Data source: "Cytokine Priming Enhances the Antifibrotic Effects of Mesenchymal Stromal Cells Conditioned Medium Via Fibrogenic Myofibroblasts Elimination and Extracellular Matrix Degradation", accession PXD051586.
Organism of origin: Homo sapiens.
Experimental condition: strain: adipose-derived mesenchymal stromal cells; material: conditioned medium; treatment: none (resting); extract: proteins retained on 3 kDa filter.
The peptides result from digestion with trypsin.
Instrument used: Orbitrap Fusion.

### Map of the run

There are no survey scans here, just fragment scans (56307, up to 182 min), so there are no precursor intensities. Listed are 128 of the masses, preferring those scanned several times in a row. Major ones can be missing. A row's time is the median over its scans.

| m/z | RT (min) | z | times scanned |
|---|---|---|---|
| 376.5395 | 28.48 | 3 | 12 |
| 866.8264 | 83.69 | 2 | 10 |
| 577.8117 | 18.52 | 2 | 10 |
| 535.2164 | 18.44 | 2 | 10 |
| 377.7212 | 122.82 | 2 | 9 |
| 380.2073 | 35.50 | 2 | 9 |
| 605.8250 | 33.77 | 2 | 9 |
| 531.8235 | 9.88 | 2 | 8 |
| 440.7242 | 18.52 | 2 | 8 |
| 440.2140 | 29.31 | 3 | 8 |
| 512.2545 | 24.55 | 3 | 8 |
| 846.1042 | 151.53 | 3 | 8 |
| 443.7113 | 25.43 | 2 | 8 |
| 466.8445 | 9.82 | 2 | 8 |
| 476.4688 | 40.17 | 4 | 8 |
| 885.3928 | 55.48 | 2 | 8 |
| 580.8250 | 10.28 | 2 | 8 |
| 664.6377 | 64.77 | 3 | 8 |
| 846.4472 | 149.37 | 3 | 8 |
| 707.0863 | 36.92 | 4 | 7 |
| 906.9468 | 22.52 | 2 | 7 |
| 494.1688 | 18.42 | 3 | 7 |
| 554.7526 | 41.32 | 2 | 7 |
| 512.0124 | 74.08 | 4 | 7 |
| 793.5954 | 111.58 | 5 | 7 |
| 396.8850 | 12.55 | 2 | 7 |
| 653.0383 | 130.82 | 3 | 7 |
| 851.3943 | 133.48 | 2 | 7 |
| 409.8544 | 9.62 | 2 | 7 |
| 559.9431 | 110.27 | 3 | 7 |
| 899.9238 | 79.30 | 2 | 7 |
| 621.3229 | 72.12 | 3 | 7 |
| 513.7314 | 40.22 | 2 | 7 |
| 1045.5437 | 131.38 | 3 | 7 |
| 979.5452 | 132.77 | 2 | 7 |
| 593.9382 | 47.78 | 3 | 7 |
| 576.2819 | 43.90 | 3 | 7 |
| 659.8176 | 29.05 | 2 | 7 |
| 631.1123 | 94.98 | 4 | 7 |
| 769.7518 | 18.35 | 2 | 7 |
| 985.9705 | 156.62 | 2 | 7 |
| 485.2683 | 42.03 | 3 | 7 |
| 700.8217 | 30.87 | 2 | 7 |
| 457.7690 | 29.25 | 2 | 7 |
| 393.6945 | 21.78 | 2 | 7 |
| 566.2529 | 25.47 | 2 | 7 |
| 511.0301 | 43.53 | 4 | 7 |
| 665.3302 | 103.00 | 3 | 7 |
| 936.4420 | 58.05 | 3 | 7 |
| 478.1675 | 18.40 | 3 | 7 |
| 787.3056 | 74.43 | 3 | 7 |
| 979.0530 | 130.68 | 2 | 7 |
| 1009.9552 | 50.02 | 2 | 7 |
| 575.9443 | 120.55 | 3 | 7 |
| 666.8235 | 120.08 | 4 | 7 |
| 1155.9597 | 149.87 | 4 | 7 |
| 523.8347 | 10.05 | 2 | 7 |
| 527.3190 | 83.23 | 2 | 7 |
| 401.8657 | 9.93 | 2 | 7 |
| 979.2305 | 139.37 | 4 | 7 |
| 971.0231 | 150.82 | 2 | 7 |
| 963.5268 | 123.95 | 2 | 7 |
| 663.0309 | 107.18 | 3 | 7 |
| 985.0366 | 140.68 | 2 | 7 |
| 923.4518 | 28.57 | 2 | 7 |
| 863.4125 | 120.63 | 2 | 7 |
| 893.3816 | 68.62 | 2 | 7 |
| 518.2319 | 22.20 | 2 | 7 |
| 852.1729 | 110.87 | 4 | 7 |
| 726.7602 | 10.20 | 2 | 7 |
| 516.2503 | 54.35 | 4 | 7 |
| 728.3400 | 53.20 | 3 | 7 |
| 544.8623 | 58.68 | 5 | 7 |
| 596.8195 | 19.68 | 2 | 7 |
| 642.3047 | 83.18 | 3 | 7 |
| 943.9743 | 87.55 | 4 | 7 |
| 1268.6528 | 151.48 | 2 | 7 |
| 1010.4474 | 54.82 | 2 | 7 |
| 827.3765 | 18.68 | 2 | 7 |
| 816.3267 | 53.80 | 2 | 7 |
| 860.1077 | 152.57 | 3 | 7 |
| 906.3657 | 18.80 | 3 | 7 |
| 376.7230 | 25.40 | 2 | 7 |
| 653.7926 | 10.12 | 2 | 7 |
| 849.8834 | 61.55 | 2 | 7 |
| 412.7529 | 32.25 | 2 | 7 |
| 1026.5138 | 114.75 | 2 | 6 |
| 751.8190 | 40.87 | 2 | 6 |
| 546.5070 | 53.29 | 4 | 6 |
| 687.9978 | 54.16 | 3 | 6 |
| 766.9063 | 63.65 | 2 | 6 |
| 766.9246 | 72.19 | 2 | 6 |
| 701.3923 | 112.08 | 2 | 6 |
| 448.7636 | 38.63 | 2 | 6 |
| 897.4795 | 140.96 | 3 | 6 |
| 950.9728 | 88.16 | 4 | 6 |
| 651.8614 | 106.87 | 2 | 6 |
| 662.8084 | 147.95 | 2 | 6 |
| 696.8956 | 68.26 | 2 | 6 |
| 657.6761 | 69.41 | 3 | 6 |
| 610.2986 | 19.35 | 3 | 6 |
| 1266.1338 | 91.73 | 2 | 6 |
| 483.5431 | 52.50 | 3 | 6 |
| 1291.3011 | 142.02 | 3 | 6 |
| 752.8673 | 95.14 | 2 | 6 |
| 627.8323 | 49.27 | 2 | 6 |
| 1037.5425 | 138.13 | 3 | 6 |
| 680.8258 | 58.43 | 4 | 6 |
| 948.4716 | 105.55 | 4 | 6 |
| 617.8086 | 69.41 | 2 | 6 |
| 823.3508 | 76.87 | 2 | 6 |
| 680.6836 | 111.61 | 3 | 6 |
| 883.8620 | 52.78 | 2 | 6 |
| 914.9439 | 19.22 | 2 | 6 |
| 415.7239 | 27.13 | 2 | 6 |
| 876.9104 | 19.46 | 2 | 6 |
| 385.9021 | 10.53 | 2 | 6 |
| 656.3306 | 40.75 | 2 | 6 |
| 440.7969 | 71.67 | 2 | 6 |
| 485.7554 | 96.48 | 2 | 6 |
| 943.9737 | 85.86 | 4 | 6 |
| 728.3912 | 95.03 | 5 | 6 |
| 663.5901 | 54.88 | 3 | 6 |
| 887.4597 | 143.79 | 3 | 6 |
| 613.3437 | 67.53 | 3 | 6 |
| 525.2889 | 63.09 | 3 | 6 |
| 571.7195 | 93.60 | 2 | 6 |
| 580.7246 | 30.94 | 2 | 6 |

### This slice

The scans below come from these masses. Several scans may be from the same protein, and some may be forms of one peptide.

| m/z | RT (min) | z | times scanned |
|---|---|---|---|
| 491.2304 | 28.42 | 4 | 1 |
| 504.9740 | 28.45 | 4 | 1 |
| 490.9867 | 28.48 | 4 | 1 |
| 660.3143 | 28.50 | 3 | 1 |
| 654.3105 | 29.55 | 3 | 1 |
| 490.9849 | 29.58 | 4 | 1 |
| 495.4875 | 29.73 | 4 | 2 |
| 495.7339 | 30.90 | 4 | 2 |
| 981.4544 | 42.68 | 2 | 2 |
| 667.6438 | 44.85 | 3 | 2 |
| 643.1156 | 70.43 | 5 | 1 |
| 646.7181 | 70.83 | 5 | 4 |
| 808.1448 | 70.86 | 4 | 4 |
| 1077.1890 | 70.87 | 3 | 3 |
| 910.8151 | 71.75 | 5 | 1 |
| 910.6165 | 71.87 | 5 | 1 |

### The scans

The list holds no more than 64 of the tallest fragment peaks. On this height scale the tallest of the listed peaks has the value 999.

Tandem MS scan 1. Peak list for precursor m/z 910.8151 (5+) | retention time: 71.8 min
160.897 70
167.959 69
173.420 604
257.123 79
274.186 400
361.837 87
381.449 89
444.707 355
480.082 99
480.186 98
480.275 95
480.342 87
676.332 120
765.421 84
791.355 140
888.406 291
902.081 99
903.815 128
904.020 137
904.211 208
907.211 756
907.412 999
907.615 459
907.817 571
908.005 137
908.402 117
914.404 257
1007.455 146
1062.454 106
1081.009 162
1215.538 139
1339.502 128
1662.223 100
Identified fragments:
274.186  y2 +VR
676.332  y6
791.355  y7 +D
888.406  y8 +P
444.707  y8^2+
1062.454  y10 +SS
914.404  y16^2+
1007.455  y18^2+ +SV
1081.009  y19^2+ +F
257.123  b2 +QQ
908.402  b16-NH3^2+
907.211  p-NH3^5+
907.412  p-NH3^5+ iso1
907.615  p-NH3^5+ iso2
907.817  p-NH3^5+ iso3
Peptide candidates:
#1 QQTQHAVEGDC[+58.0055]DIHVLKQDGQFSVLFTKC[+58.0055]DSSPDSAEDVR picked at isotope +1 (low, 50%)
Protein: Alpha-2-HS-glycoprotein (AHSG, P12763, Bos taurus), a common contaminant, if the peptide is right

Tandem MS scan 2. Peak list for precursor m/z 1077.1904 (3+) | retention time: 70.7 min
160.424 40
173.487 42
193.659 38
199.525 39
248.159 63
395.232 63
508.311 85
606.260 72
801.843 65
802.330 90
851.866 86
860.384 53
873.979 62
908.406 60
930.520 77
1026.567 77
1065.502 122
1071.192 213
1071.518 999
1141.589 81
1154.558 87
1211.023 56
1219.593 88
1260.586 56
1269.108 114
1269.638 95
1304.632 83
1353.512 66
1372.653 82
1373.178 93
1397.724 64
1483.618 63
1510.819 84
Identified fragments:
248.159  y2 +TK
395.232  y3 +F
508.311  y4 +L
1026.567  y9
1141.589  y10 +D
1269.638  y11 +Q
1397.724  y12 +K
1510.819  y13 +L
873.979  y15^2+ +HV
930.520  y16^2+ +I
1154.558  y20^2+
1372.653  y24^2+
1483.618  b13
860.384  b15^2+ +HV
606.260  b5-NH3
1353.512  b12-NH3
801.843  b14-H2O^2+
802.330  b14-NH3^2+
851.866  b15-NH3^2+
908.406  b16-NH3^2+
1071.192  p-H2O^3+
1071.518  p-NH3^3+
Peptide candidates:
#1 QQTQHAVEGDC[+58.0055]DIHVLKQDGQFSVLFTK (high, 90%)
Protein: Alpha-2-HS-glycoprotein (AHSG, P12763, Bos taurus), a common contaminant

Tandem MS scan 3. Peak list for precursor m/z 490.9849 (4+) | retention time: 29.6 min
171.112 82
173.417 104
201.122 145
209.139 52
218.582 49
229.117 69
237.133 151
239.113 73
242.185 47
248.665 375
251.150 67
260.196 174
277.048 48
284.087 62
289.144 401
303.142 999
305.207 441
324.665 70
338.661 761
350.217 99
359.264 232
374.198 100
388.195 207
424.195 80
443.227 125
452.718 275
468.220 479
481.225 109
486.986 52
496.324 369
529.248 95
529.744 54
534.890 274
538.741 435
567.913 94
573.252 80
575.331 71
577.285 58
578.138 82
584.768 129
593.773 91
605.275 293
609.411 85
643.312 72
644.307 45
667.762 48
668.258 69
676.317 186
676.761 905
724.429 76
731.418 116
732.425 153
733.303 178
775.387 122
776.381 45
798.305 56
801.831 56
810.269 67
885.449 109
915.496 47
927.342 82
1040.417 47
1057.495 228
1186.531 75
Identified fragments:
260.196  y2 +LK
359.264  y3 +V
496.324  y4 +H
248.665  y4^2+
609.411  y5 +I
305.207  y5^2+
724.429  y6 +D
885.449  y7 +C[+58.0055]
443.227  y7^2+
1057.495  y9 +GD
529.248  y9^2+
1186.531  y10 +E
593.773  y10^2+
643.312  y11^2+ +V
468.220  b4
605.275  b5 +H
303.142  b5^2+
676.317  b6 +A
338.661  b6^2+
775.387  b7 +V
388.195  b7^2+
452.718  b8^2+ +E
481.225  b9^2+ +G
538.741  b10^2+ +D
676.761  b12^2+ +C[+58.0055]D
733.303  b13^2+ +I
801.831  b14^2+ +H
534.890  b14^3+
567.913  b15^3+ +V
242.185  y2-H2O
584.768  y10-H2O^2+
239.113  b2-H2O
667.762  b12-H2O^2+
577.285  a5
171.112  int. AV
201.122  int. VE-CO
209.139  int. HV-CO
229.117  int. VE
237.133  int. HV
251.150  int. IH
277.048  int. DC[+58.0055]
350.217  int. IHV
668.258  b12-H2O^2+ iso1
Peptide candidates:
#1 QQT[-18.0106]QHAVEGDC[+58.0055]DIHVLK (moderate, 80%)
Protein: Alpha-2-HS-glycoprotein (AHSG, P12763, Bos taurus), a common contaminant, if the peptide is right

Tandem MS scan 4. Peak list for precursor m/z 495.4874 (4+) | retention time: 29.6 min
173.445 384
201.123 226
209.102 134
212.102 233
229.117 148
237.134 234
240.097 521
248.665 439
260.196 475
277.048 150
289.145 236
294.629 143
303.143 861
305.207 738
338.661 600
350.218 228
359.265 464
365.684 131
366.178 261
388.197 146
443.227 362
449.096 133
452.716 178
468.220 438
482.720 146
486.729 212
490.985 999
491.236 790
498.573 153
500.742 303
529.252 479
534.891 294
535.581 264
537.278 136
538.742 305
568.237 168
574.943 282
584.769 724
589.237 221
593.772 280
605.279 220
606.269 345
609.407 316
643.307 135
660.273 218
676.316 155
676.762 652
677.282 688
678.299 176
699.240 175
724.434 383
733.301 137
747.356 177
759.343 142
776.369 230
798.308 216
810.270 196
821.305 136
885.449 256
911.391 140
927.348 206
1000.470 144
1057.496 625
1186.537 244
Compared with scan 2, the neutral mass is about 1250.63 Da lighter. Moved by the same mass, divided by the ion's charge: that scan's y13 to 260.196 (y2 here), y15^2+ to 248.665 (y4^2+ here), y16^2+ to 305.207 (y5^2+ here), y20^2+ to 529.252 (y9^2+ here), y24^2+ to 747.356 (y13^2+ here).
Identified fragments:
260.196  y2 +LK
359.265  y3 +V
248.665  y4^2+ +H
609.407  y5 +I
305.207  y5^2+
724.434  y6 +D
885.449  y7 +C[+58.0055]
443.227  y7^2+
1000.470  y8 +D
500.742  y8^2+
1057.496  y9 +G
529.252  y9^2+
1186.537  y10 +E
593.772  y10^2+
643.307  y11^2+ +V
747.356  y13^2+ +HA
498.573  y13^3+
574.943  y15^3+ +TQ
584.769  y10-H2O^2+
240.097  b2-NH3
468.220  b4-H2O
605.279  b5-H2O
303.143  b5-H2O^2+
676.316  b6-H2O
338.661  b6-H2O^2+
776.369  b7-NH3
388.197  b7-H2O^2+
452.716  b8-H2O^2+
538.742  b10-H2O^2+
676.762  b12-H2O^2+
733.301  b13-H2O^2+
490.985  p-H2O^4+
201.123  int. VE-CO
209.102  int. HA
229.117  int. VE
237.134  int. HV
277.048  int. DC[+58.0055]
350.218  int. IHV
366.178  int. DIH
449.096  int. GDC[+58.0055]D
491.236  p-H2O^4+ iso1
Peptide candidates:
#1 QQTQHAVEGDC[+58.0055]DIHVLK (very high, 99%)
Protein: Alpha-2-HS-glycoprotein (AHSG, P12763, Bos taurus), a common contaminant

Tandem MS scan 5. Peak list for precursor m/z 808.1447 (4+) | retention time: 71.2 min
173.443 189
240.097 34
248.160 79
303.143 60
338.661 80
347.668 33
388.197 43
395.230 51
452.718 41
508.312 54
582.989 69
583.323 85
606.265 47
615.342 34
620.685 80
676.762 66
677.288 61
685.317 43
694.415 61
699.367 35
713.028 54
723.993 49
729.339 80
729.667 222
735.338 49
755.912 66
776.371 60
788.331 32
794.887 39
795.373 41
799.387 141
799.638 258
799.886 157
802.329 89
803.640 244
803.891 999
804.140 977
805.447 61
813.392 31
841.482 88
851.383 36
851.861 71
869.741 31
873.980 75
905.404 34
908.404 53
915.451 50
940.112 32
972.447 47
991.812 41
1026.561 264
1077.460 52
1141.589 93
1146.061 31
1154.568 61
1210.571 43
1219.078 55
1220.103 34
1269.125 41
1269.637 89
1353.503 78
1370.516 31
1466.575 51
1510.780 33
Same neutral mass as scan 2, at another charge. Recurring here: that scan's y2, y3, y4, y9, y10, y11, y15^2+ and y20^2+.
Identified fragments:
248.160  y2 +TK
395.230  y3 +F
508.312  y4 +L
694.415  y6 +SV
841.482  y7 +F
1026.561  y9 +GQ
1141.589  y10 +D
1269.637  y11 +Q
699.367  y12^2+ +K
755.912  y13^2+ +L
805.447  y14^2+ +V
873.980  y15^2+ +H
582.989  y15^3+
620.685  y16^3+ +I
1154.568  y20^2+
1219.078  y21^2+ +E
915.451  y24^3+ +HAV
991.812  y26^3+ +TQ
347.668  b6^2+
1370.516  b12
735.338  b19^3+
1146.061  y20-NH3^2+
1210.571  y21-NH3^2+
240.097  b2-NH3
606.265  b5-NH3
303.143  b5-H2O^2+
338.661  b6-H2O^2+
776.371  b7-NH3
388.197  b7-H2O^2+
905.404  b8-NH3
452.718  b8-H2O^2+
1077.460  b10-NH3
1353.503  b12-NH3
676.762  b12-H2O^2+
1466.575  b13-NH3
802.329  b14-NH3^2+
851.861  b15-NH3^2+
908.404  b16-NH3^2+
972.447  b17-NH3^2+
803.640  p-H2O^4+
803.891  p-NH3^4+
583.323  y15^3+ iso1
804.140  p-NH3^4+ iso1
Peptide candidates:
#1 QQTQHAVEGDC[+58.0055]DIHVLKQDGQFSVLFTK (very high, 99%)
Protein: Alpha-2-HS-glycoprotein (AHSG, P12763, Bos taurus), a common contaminant

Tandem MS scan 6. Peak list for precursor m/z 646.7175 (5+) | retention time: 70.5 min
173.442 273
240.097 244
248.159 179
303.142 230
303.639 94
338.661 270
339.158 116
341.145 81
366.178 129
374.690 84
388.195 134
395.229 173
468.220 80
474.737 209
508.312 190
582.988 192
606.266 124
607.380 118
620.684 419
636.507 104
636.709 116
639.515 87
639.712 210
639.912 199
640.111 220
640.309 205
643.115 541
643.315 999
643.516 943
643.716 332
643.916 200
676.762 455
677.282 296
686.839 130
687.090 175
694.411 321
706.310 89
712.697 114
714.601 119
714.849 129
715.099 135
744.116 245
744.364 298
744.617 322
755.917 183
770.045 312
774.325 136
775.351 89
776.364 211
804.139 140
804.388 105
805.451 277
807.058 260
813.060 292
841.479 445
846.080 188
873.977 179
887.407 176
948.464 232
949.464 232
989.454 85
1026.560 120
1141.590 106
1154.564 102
The same neutral mass as scan 5, in a different charge state. Shared peaks include that scan's y9, y10, y13^2+, y14^2+, y15^2+, y15^3+, y16^3+ and y20^2+.
Identified fragments:
248.159  y2 +TK
395.229  y3 +F
508.312  y4 +L
607.380  y5 +V
694.411  y6 +S
841.479  y7 +F
1026.560  y9 +GQ
1141.590  y10 +D
755.917  y13^2+ +LKQ
805.451  y14^2+ +V
873.977  y15^2+ +H
582.988  y15^3+
620.684  y16^3+ +I
712.697  y18^3+ +C[+58.0055]D
1154.564  y20^2+ +GD
770.045  y20^3+
813.060  y21^3+ +E
846.080  y22^3+ +V
240.097  b2-NH3
341.145  b3-NH3
468.220  b4-H2O
606.266  b5-NH3
303.142  b5-H2O^2+
338.661  b6-H2O^2+
776.364  b7-NH3
388.195  b7-H2O^2+
676.762  b12-H2O^2+
643.115  p-H2O^5+
643.315  p-NH3^5+
366.178  int. DIH
643.516  p-NH3^5+ iso1
643.716  p-NH3^5+ iso2
643.916  p-NH3^5+ iso3
Peptide candidates:
#1 QQTQHAVEGDC[+58.0055]DIHVLKQDGQFSVLFTK (very high, 99%)
Protein: Alpha-2-HS-glycoprotein (AHSG, P12763, Bos taurus), a common contaminant

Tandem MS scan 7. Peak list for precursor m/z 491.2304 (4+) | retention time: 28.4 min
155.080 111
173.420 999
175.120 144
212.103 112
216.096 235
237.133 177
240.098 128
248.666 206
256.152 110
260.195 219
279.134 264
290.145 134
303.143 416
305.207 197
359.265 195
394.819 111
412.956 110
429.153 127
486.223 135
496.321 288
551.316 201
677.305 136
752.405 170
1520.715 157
Compared with scan 4, the neutral mass is about 17.03 Da lighter. Recurring here: that scan's y2, y3, y4^2+ and y5^2+.
Identified fragments:
260.195  y2 +LK
359.265  y3 +V
496.321  y4 +H
248.666  y4^2+
305.207  y5^2+ +I
240.098  b2 +[-17.0265]-QQ
677.305  b6
212.103  a2
Peptide candidates:
#1 [-17.0265]-QQTQHAVEGDC[+58.0055]DIHVLK (high, 90%)
Protein: Alpha-2-HS-glycoprotein (AHSG, P12763, Bos taurus), a common contaminant

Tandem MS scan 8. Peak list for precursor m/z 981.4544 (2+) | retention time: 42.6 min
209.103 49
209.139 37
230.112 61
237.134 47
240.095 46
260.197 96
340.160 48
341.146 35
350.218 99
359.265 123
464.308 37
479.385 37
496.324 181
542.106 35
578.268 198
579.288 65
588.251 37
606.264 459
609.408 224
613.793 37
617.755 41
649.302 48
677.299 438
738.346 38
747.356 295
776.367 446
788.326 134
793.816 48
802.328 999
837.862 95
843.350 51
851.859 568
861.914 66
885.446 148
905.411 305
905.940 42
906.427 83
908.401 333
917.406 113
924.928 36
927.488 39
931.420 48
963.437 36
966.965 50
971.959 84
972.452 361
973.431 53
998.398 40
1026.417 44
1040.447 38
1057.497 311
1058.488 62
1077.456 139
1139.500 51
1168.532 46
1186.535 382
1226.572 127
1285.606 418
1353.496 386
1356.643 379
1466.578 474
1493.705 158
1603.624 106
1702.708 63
The same neutral mass as scan 7, at another charge, but 14 min later. Shared peaks include scan 7's b2, b6, y2, y3 and y4.
Identified fragments:
260.197  y2 +LK
359.265  y3 +V
496.324  y4 +H
609.408  y5 +I
885.446  y7 +C[+58.0055]D
1057.497  y9 +GD
1186.535  y10 +E
1285.606  y11 +V
1356.643  y12 +A
1493.705  y13 +H
747.356  y13^2+
861.914  y15^2+ +TQ
240.095  b2 +[-17.0265]-QQ
341.146  b3 +T
606.264  b5 +QH
677.299  b6 +A
776.367  b7 +V
905.411  b8 +E
1077.456  b10 +GD
1353.496  b12 +C[+58.0055]D
1466.578  b13 +I
802.328  b14^2+ +H
1702.708  b15 +V
851.859  b15^2+
908.401  b16^2+ +L
1168.532  y10-H2O
738.346  y13-H2O^2+
588.251  b5-H2O
793.816  b14-NH3^2+
843.350  b15-NH3^2+
578.268  a5
649.302  a6
972.452  p-H2O^2+
209.103  int. HA
209.139  int. HV-CO
230.112  int. QT
237.134  int. HV
350.218  int. IHV
Peptide candidates:
#1 [-17.0265]-QQTQHAVEGDC[+58.0055]DIHVLK (very high, 99%)
Protein: Alpha-2-HS-glycoprotein (AHSG, P12763, Bos taurus), a common contaminant

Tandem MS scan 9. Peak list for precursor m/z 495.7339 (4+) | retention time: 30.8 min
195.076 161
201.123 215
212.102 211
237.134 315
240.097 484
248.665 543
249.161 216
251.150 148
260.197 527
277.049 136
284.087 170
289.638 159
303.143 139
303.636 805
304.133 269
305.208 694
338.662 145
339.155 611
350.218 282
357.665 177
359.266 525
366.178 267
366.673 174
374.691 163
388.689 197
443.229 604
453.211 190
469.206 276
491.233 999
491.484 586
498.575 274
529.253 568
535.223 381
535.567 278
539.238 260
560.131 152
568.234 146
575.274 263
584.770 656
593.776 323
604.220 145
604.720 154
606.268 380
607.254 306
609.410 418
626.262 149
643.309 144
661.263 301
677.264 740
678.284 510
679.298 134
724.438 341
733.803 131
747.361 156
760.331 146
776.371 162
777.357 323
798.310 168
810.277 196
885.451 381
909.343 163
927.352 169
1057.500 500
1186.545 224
Identified fragments:
260.197  y2 +LK
359.266  y3 +V
248.665  y4^2+ +H
609.410  y5 +I
305.208  y5^2+
724.438  y6 +D
885.451  y7 +C[+58.0055]
443.229  y7^2+
1057.500  y9 +GD
529.253  y9^2+
1186.545  y10 +E
593.776  y10^2+
643.309  y11^2+ +V
747.361  y13^2+ +HA
498.575  y13^3+
575.274  y15^3+ +TQ[+0.9840]
584.770  y10-H2O^2+
240.097  b2-NH3
469.206  b4-H2O
606.268  b5-H2O
607.254  b5-NH3
303.636  b5-H2O^2+
678.284  b6-NH3
339.155  b6-H2O^2+
776.371  b7-H2O
777.357  b7-NH3
388.689  b7-H2O^2+
453.211  b8-H2O^2+
539.238  b10-H2O^2+
733.803  b13-H2O^2+
491.233  p-H2O^4+
237.134  int. HV
251.150  int. IH
277.049  int. DC[+58.0055]
350.218  int. IHV
366.178  int. DIH
491.484  p-H2O^4+ iso1
Peptide candidates:
#1 QQTQ[+0.9840]HAVEGDC[+58.0055]DIHVLK (low, 45%)
#2 QQ[+0.9840]TQHAVEGDC[+58.0055]DIHVLK (low, 40%)
#3 Q[+0.9840]QTQHAVEGDC[+58.0055]DIHVLK (very low, 10%)
Protein: Alpha-2-HS-glycoprotein (AHSG, P12763, Bos taurus), a common contaminant

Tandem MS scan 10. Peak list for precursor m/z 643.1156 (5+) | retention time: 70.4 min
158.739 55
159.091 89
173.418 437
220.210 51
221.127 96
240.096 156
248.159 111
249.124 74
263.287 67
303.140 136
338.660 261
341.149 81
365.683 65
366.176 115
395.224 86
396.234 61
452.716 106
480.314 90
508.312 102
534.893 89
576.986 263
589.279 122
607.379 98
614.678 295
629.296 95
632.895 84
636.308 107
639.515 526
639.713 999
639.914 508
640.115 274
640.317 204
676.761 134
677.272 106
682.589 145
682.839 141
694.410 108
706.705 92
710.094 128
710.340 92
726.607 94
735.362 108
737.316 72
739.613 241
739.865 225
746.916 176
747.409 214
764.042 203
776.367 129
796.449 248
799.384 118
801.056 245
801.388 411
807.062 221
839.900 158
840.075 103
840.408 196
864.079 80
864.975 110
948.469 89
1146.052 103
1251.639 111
Against scan 2, this peptide measures about 18.01 Da lighter. Recurring here: that scan's y2, y3 and y4. Shifted by that mass, divided by the ion's charge: scan 2's y11 to 1251.639, y15^2+ to 864.975.
Identified fragments:
248.159  y2 +TK
395.224  y3 +F
508.312  y4 +L
607.379  y5 +V
694.410  y6 +S
1251.639  y11
746.916  y13^2+ +LK
796.449  y14^2+ +V
864.975  y15^2+ +H
576.986  y15^3+
614.678  y16^3+ +I
706.705  y18^3+ +C[+58.0055]D
764.042  y20^3+ +GD
807.062  y21^3+ +E
840.075  y22^3+ +V
240.096  b2-NH3
341.149  b3-NH3
303.140  b5-H2O^2+
338.660  b6-H2O^2+
776.367  b7-NH3
452.716  b8-H2O^2+
676.761  b12-H2O^2+
639.515  p-H2O^5+
639.713  p-NH3^5+
221.127  int. FT-CO
249.124  int. FT
366.176  int. DIH
639.914  p-NH3^5+ iso1
640.115  p-NH3^5+ iso2
640.317  p-NH3^5+ iso3
840.408  y22^3+ iso1
Peptide candidates:
#1 QQTQHAVEGDC[+58.0055]DIHVLKQD[-18.0106]GQFSVLFTK (moderate, 65%)
Protein: Alpha-2-HS-glycoprotein (AHSG, P12763, Bos taurus), a common contaminant, if the peptide is right

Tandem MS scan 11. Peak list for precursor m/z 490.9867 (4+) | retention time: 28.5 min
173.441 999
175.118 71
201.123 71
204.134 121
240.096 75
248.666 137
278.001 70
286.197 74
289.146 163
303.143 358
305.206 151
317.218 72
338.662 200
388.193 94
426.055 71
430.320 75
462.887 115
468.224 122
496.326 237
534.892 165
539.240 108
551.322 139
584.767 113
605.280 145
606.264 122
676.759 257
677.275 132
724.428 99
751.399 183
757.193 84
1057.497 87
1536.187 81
Compared with scan 4, this peptide measures about 18.00 Da lighter. The peaks in common include scan 4's y4^2+, y5^2+, y6 and y9. Moved by the same mass, divided by the ion's charge: scan 4's y10^2+ to 584.767.
Identified fragments:
496.326  y4
248.666  y4^2+
305.206  y5^2+ +I
724.428  y6 +D
1057.497  y9 +GDC[+58.0055]
584.767  y10^2+ +E[-18.0106]
676.759  b12^2+
534.892  b14^3+ +IH
240.096  b2-NH3
468.224  b4-H2O
605.280  b5-H2O
606.264  b5-NH3
303.143  b5-H2O^2+
338.662  b6-H2O^2+
388.193  b7-H2O^2+
Peptide candidates:
#1 QQTQHAVE[-18.0106]GDC[+58.0055]DIHVLK (low, 55%)
#2 QQT[-18.0106]QHAVEGDC[+58.0055]DIHVLK (very low, 25%)
#3 QQTQHAVEGD[-18.0106]C[+58.0055]DIHVLK (very low, 5%)
Protein: Alpha-2-HS-glycoprotein (AHSG, P12763, Bos taurus), a common contaminant

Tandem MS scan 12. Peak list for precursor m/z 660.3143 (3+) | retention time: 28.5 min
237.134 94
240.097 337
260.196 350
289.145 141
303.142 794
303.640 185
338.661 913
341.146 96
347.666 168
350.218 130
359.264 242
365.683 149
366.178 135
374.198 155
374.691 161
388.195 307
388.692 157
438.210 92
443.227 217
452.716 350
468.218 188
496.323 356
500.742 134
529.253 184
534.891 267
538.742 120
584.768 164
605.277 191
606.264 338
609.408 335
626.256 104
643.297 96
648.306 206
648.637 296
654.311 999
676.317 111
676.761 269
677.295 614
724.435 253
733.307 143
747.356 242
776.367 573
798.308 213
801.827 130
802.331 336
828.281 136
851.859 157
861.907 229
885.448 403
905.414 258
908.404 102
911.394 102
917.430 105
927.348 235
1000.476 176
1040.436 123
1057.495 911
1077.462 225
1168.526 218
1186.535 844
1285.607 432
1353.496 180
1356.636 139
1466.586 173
The same neutral mass as scan 4, in a different charge state. Shared peaks include scan 4's y7, y7^2+, y8, y8^2+, y9, y9^2+, y10 and y13^2+.
Identified fragments:
260.196  y2 +LK
359.264  y3 +V
496.323  y4 +H
609.408  y5 +I
724.435  y6 +D
885.448  y7 +C[+58.0055]
443.227  y7^2+
1000.476  y8 +D
500.742  y8^2+
1057.495  y9 +G
529.253  y9^2+
1186.535  y10 +E
1285.607  y11 +V
1356.636  y12 +A
747.356  y13^2+ +H
861.907  y15^2+ +TQ
347.666  b6^2+
1168.526  y10-H2O
584.768  y10-H2O^2+
917.430  y16-NH3^2+
240.097  b2-NH3
341.146  b3-NH3
468.218  b4-H2O
605.277  b5-H2O
606.264  b5-NH3
303.142  b5-H2O^2+
676.317  b6-H2O
677.295  b6-NH3
338.661  b6-H2O^2+
776.367  b7-NH3
388.195  b7-H2O^2+
388.692  b7-NH3^2+
905.414  b8-NH3
452.716  b8-H2O^2+
1077.462  b10-NH3
538.742  b10-H2O^2+
1353.496  b12-NH3
676.761  b12-H2O^2+
1466.586  b13-NH3
733.307  b13-H2O^2+
801.827  b14-H2O^2+
802.331  b14-NH3^2+
851.859  b15-NH3^2+
908.404  b16-NH3^2+
654.311  p-H2O^3+
237.134  int. HV
350.218  int. IHV
366.178  int. DIH
438.210  int. TQHA
Peptide candidates:
#1 QQTQHAVEGDC[+58.0055]DIHVLK (very high, 99%)
Protein: Alpha-2-HS-glycoprotein (AHSG, P12763, Bos taurus), a common contaminant

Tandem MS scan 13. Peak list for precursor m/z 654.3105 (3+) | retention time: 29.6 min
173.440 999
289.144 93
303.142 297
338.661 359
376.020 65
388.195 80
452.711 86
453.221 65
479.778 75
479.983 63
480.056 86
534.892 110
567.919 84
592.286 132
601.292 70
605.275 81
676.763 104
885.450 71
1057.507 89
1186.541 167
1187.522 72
Identified fragments:
885.450  y7
1057.507  y9 +GD
1186.541  y10 +E
605.275  b5
303.142  b5^2+
338.661  b6^2+ +A
388.195  b7^2+ +V
452.711  b8^2+ +E
676.763  b12^2+
Peptide candidates:
#1 QQT[-18.0106]QHAVEGDC[+58.0055]DIHVLK (very low, 35%)
Protein: Alpha-2-HS-glycoprotein (AHSG, P12763, Bos taurus), a common contaminant, if the peptide is right

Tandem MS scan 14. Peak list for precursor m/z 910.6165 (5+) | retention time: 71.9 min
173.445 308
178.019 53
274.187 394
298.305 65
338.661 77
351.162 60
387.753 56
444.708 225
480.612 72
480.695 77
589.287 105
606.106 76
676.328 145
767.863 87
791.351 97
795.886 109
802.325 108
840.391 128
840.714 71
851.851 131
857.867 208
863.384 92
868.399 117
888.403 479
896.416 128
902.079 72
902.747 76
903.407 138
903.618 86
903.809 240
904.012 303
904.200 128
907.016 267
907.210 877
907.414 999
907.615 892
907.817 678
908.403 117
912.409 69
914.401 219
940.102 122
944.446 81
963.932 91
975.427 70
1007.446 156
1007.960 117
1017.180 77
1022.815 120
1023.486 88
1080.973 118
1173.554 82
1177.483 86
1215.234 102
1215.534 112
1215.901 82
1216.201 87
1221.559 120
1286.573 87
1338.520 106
Identified fragments:
274.187  y2 +VR
589.287  y5 +AED
676.328  y6 +S
338.661  y6^2+
791.351  y7 +D
888.403  y8 +P
444.708  y8^2+
975.427  y9 +S
1177.483  y11 +DS
1338.520  y12 +C[+58.0055]
857.867  y15^2+ +FTK
914.401  y16^2+ +L
963.932  y17^2+ +V
1007.446  y18^2+ +S
1080.973  y19^2+ +F
1173.554  y21^2+ +GQ
1022.815  y27^3+
1286.573  y23-NH3^2+
802.325  b14-NH3^2+
851.851  b15-NH3^2+
908.403  b16-NH3^2+
907.016  p-H2O^5+
907.210  p-NH3^5+
907.414  p-NH3^5+ iso1
907.615  p-NH3^5+ iso2
907.817  p-NH3^5+ iso3
Peptide candidates:
#1 QQTQHAVEGDC[+58.0055]DIHVLKQDGQFSVLFTKC[+58.0055]DSSPDSAEDVR (high, 90%)
Protein: Alpha-2-HS-glycoprotein (AHSG, P12763, Bos taurus), a common contaminant

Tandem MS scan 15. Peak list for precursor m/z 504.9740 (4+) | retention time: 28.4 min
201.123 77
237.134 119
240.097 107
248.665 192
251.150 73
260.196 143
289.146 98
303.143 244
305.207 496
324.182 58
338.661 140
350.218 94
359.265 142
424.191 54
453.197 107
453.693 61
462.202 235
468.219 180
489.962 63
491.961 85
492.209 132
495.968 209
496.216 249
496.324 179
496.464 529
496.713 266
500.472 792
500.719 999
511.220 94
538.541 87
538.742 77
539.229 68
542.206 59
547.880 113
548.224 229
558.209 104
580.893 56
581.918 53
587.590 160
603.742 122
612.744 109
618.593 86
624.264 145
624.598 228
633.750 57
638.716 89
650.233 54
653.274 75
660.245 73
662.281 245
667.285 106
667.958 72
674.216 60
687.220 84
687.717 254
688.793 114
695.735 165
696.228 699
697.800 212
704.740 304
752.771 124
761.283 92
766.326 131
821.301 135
Compared with scan 12, the neutral mass is about 37.95 Da heavier. The peaks in common include scan 12's y2, y3 and y4. Shifted by that mass, divided by the ion's charge: that scan's y7^2+ to 462.202, y9^2+ to 548.224, y13^2+ to 766.326.
Identified fragments:
260.196  y2 +LK
359.265  y3 +V
496.324  y4 +H
248.665  y4^2+
305.207  y5^2+ +I
462.202  y7^2+ +C[+58.0055]D[+37.9469]
548.224  y9^2+ +GD
612.744  y10^2+ +E
662.281  y11^2+ +V
697.800  y12^2+ +A
766.326  y13^2+ +H
511.220  y13^3+
587.590  y15^3+ +TQ
704.740  b12^2+
761.283  b13^2+ +I
624.264  b16^3+ +HVL
453.197  y7-H2O^2+
453.693  y7-NH3^2+
603.742  y10-H2O^2+
653.274  y11-H2O^2+
688.793  y12-H2O^2+
240.097  b2-NH3
468.219  b4-H2O
303.143  b5-H2O^2+
338.661  b6-H2O^2+
538.742  b10-H2O^2+
539.229  b10-NH3^2+
695.735  b12-H2O^2+
696.228  b12-NH3^2+
752.771  b13-NH3^2+
821.301  b14-NH3^2+
500.472  p-H2O^4+
500.719  p-NH3^4+
237.134  int. HV
251.150  int. IH
350.218  int. IHV
624.598  b16^3+ iso1
Peptide candidates:
#1 QQTQHAVEGDC[+58.0055]DIHVLK with a calcium ion in place of two protons (+37.947 Da); the site is not settled (high, 90%)
Protein: Alpha-2-HS-glycoprotein (AHSG, P12763, Bos taurus), a common contaminant

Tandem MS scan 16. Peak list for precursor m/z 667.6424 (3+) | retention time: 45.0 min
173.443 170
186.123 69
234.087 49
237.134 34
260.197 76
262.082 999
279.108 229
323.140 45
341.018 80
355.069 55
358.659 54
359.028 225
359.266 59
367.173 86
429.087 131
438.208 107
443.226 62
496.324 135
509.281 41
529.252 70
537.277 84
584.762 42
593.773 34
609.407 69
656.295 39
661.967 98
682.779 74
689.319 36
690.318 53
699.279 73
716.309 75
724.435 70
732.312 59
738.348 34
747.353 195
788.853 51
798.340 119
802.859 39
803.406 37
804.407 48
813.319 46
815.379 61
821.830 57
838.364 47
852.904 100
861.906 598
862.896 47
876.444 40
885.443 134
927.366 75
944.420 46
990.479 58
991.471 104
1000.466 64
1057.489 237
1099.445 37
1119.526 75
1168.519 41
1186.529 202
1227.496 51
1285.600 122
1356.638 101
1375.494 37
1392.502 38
Identified fragments: none
Peptide candidates: unassigned

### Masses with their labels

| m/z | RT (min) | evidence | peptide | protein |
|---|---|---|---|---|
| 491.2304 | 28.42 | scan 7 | [-17.0265]-QQTQHAVEGDC[+58.0055]DIHVLK | AHSG of Bos taurus, a contaminant |
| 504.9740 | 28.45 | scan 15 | QQTQHAVEGDC[+58.0055]DIHVLK + a calcium ion in place of two protons (+37.947 Da) (site open) | AHSG of Bos taurus, a contaminant |
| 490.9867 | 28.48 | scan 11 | QQTQHAVE[-18.0106]GDC[+58.0055]DIHVLK (site uncertain) | AHSG of Bos taurus, a contaminant |
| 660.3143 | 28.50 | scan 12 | QQTQHAVEGDC[+58.0055]DIHVLK | AHSG of Bos taurus, a contaminant |
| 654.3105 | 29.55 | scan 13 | QQT[-18.0106]QHAVEGDC[+58.0055]DIHVLK (only a guess) | AHSG of Bos taurus, a contaminant, if the peptide is right |
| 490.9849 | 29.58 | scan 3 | QQT[-18.0106]QHAVEGDC[+58.0055]DIHVLK (uncertain) | AHSG of Bos taurus, a contaminant, if the peptide is right |
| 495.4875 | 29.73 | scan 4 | QQTQHAVEGDC[+58.0055]DIHVLK | AHSG of Bos taurus, a contaminant |
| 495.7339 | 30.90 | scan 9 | QQTQ[+0.9840]HAVEGDC[+58.0055]DIHVLK (site uncertain) | AHSG of Bos taurus, a contaminant |
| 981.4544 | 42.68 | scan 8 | [-17.0265]-QQTQHAVEGDC[+58.0055]DIHVLK | AHSG of Bos taurus, a contaminant |
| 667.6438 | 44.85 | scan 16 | no label | - |
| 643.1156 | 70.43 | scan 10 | QQTQHAVEGDC[+58.0055]DIHVLKQD[-18.0106]GQFSVLFTK (uncertain) | AHSG of Bos taurus, a contaminant, if the peptide is right |
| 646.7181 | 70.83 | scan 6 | QQTQHAVEGDC[+58.0055]DIHVLKQDGQFSVLFTK | AHSG of Bos taurus, a contaminant |
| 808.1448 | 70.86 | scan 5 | QQTQHAVEGDC[+58.0055]DIHVLKQDGQFSVLFTK | AHSG of Bos taurus, a contaminant |
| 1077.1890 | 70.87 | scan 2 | QQTQHAVEGDC[+58.0055]DIHVLKQDGQFSVLFTK | AHSG of Bos taurus, a contaminant |
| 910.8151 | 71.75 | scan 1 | QQTQHAVEGDC[+58.0055]DIHVLKQDGQFSVLFTKC[+58.0055]DSSPDSAEDVR picked at isotope +1 (uncertain) | AHSG of Bos taurus, a contaminant, if the peptide is right |
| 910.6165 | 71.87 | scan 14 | QQTQHAVEGDC[+58.0055]DIHVLKQDGQFSVLFTKC[+58.0055]DSSPDSAEDVR | AHSG of Bos taurus, a contaminant |

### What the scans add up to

- Scans 2, 4, 5, 6, 7, 8, 9, 11, 12, 14 and 15: 3 peptides of Alpha-2-HS-glycoprotein (AHSG, P12763, Bos taurus), a common contaminant. These scans cover residues 104-143 of its 359 residues. Scans 1, 3, 10 and 13 may belong here too.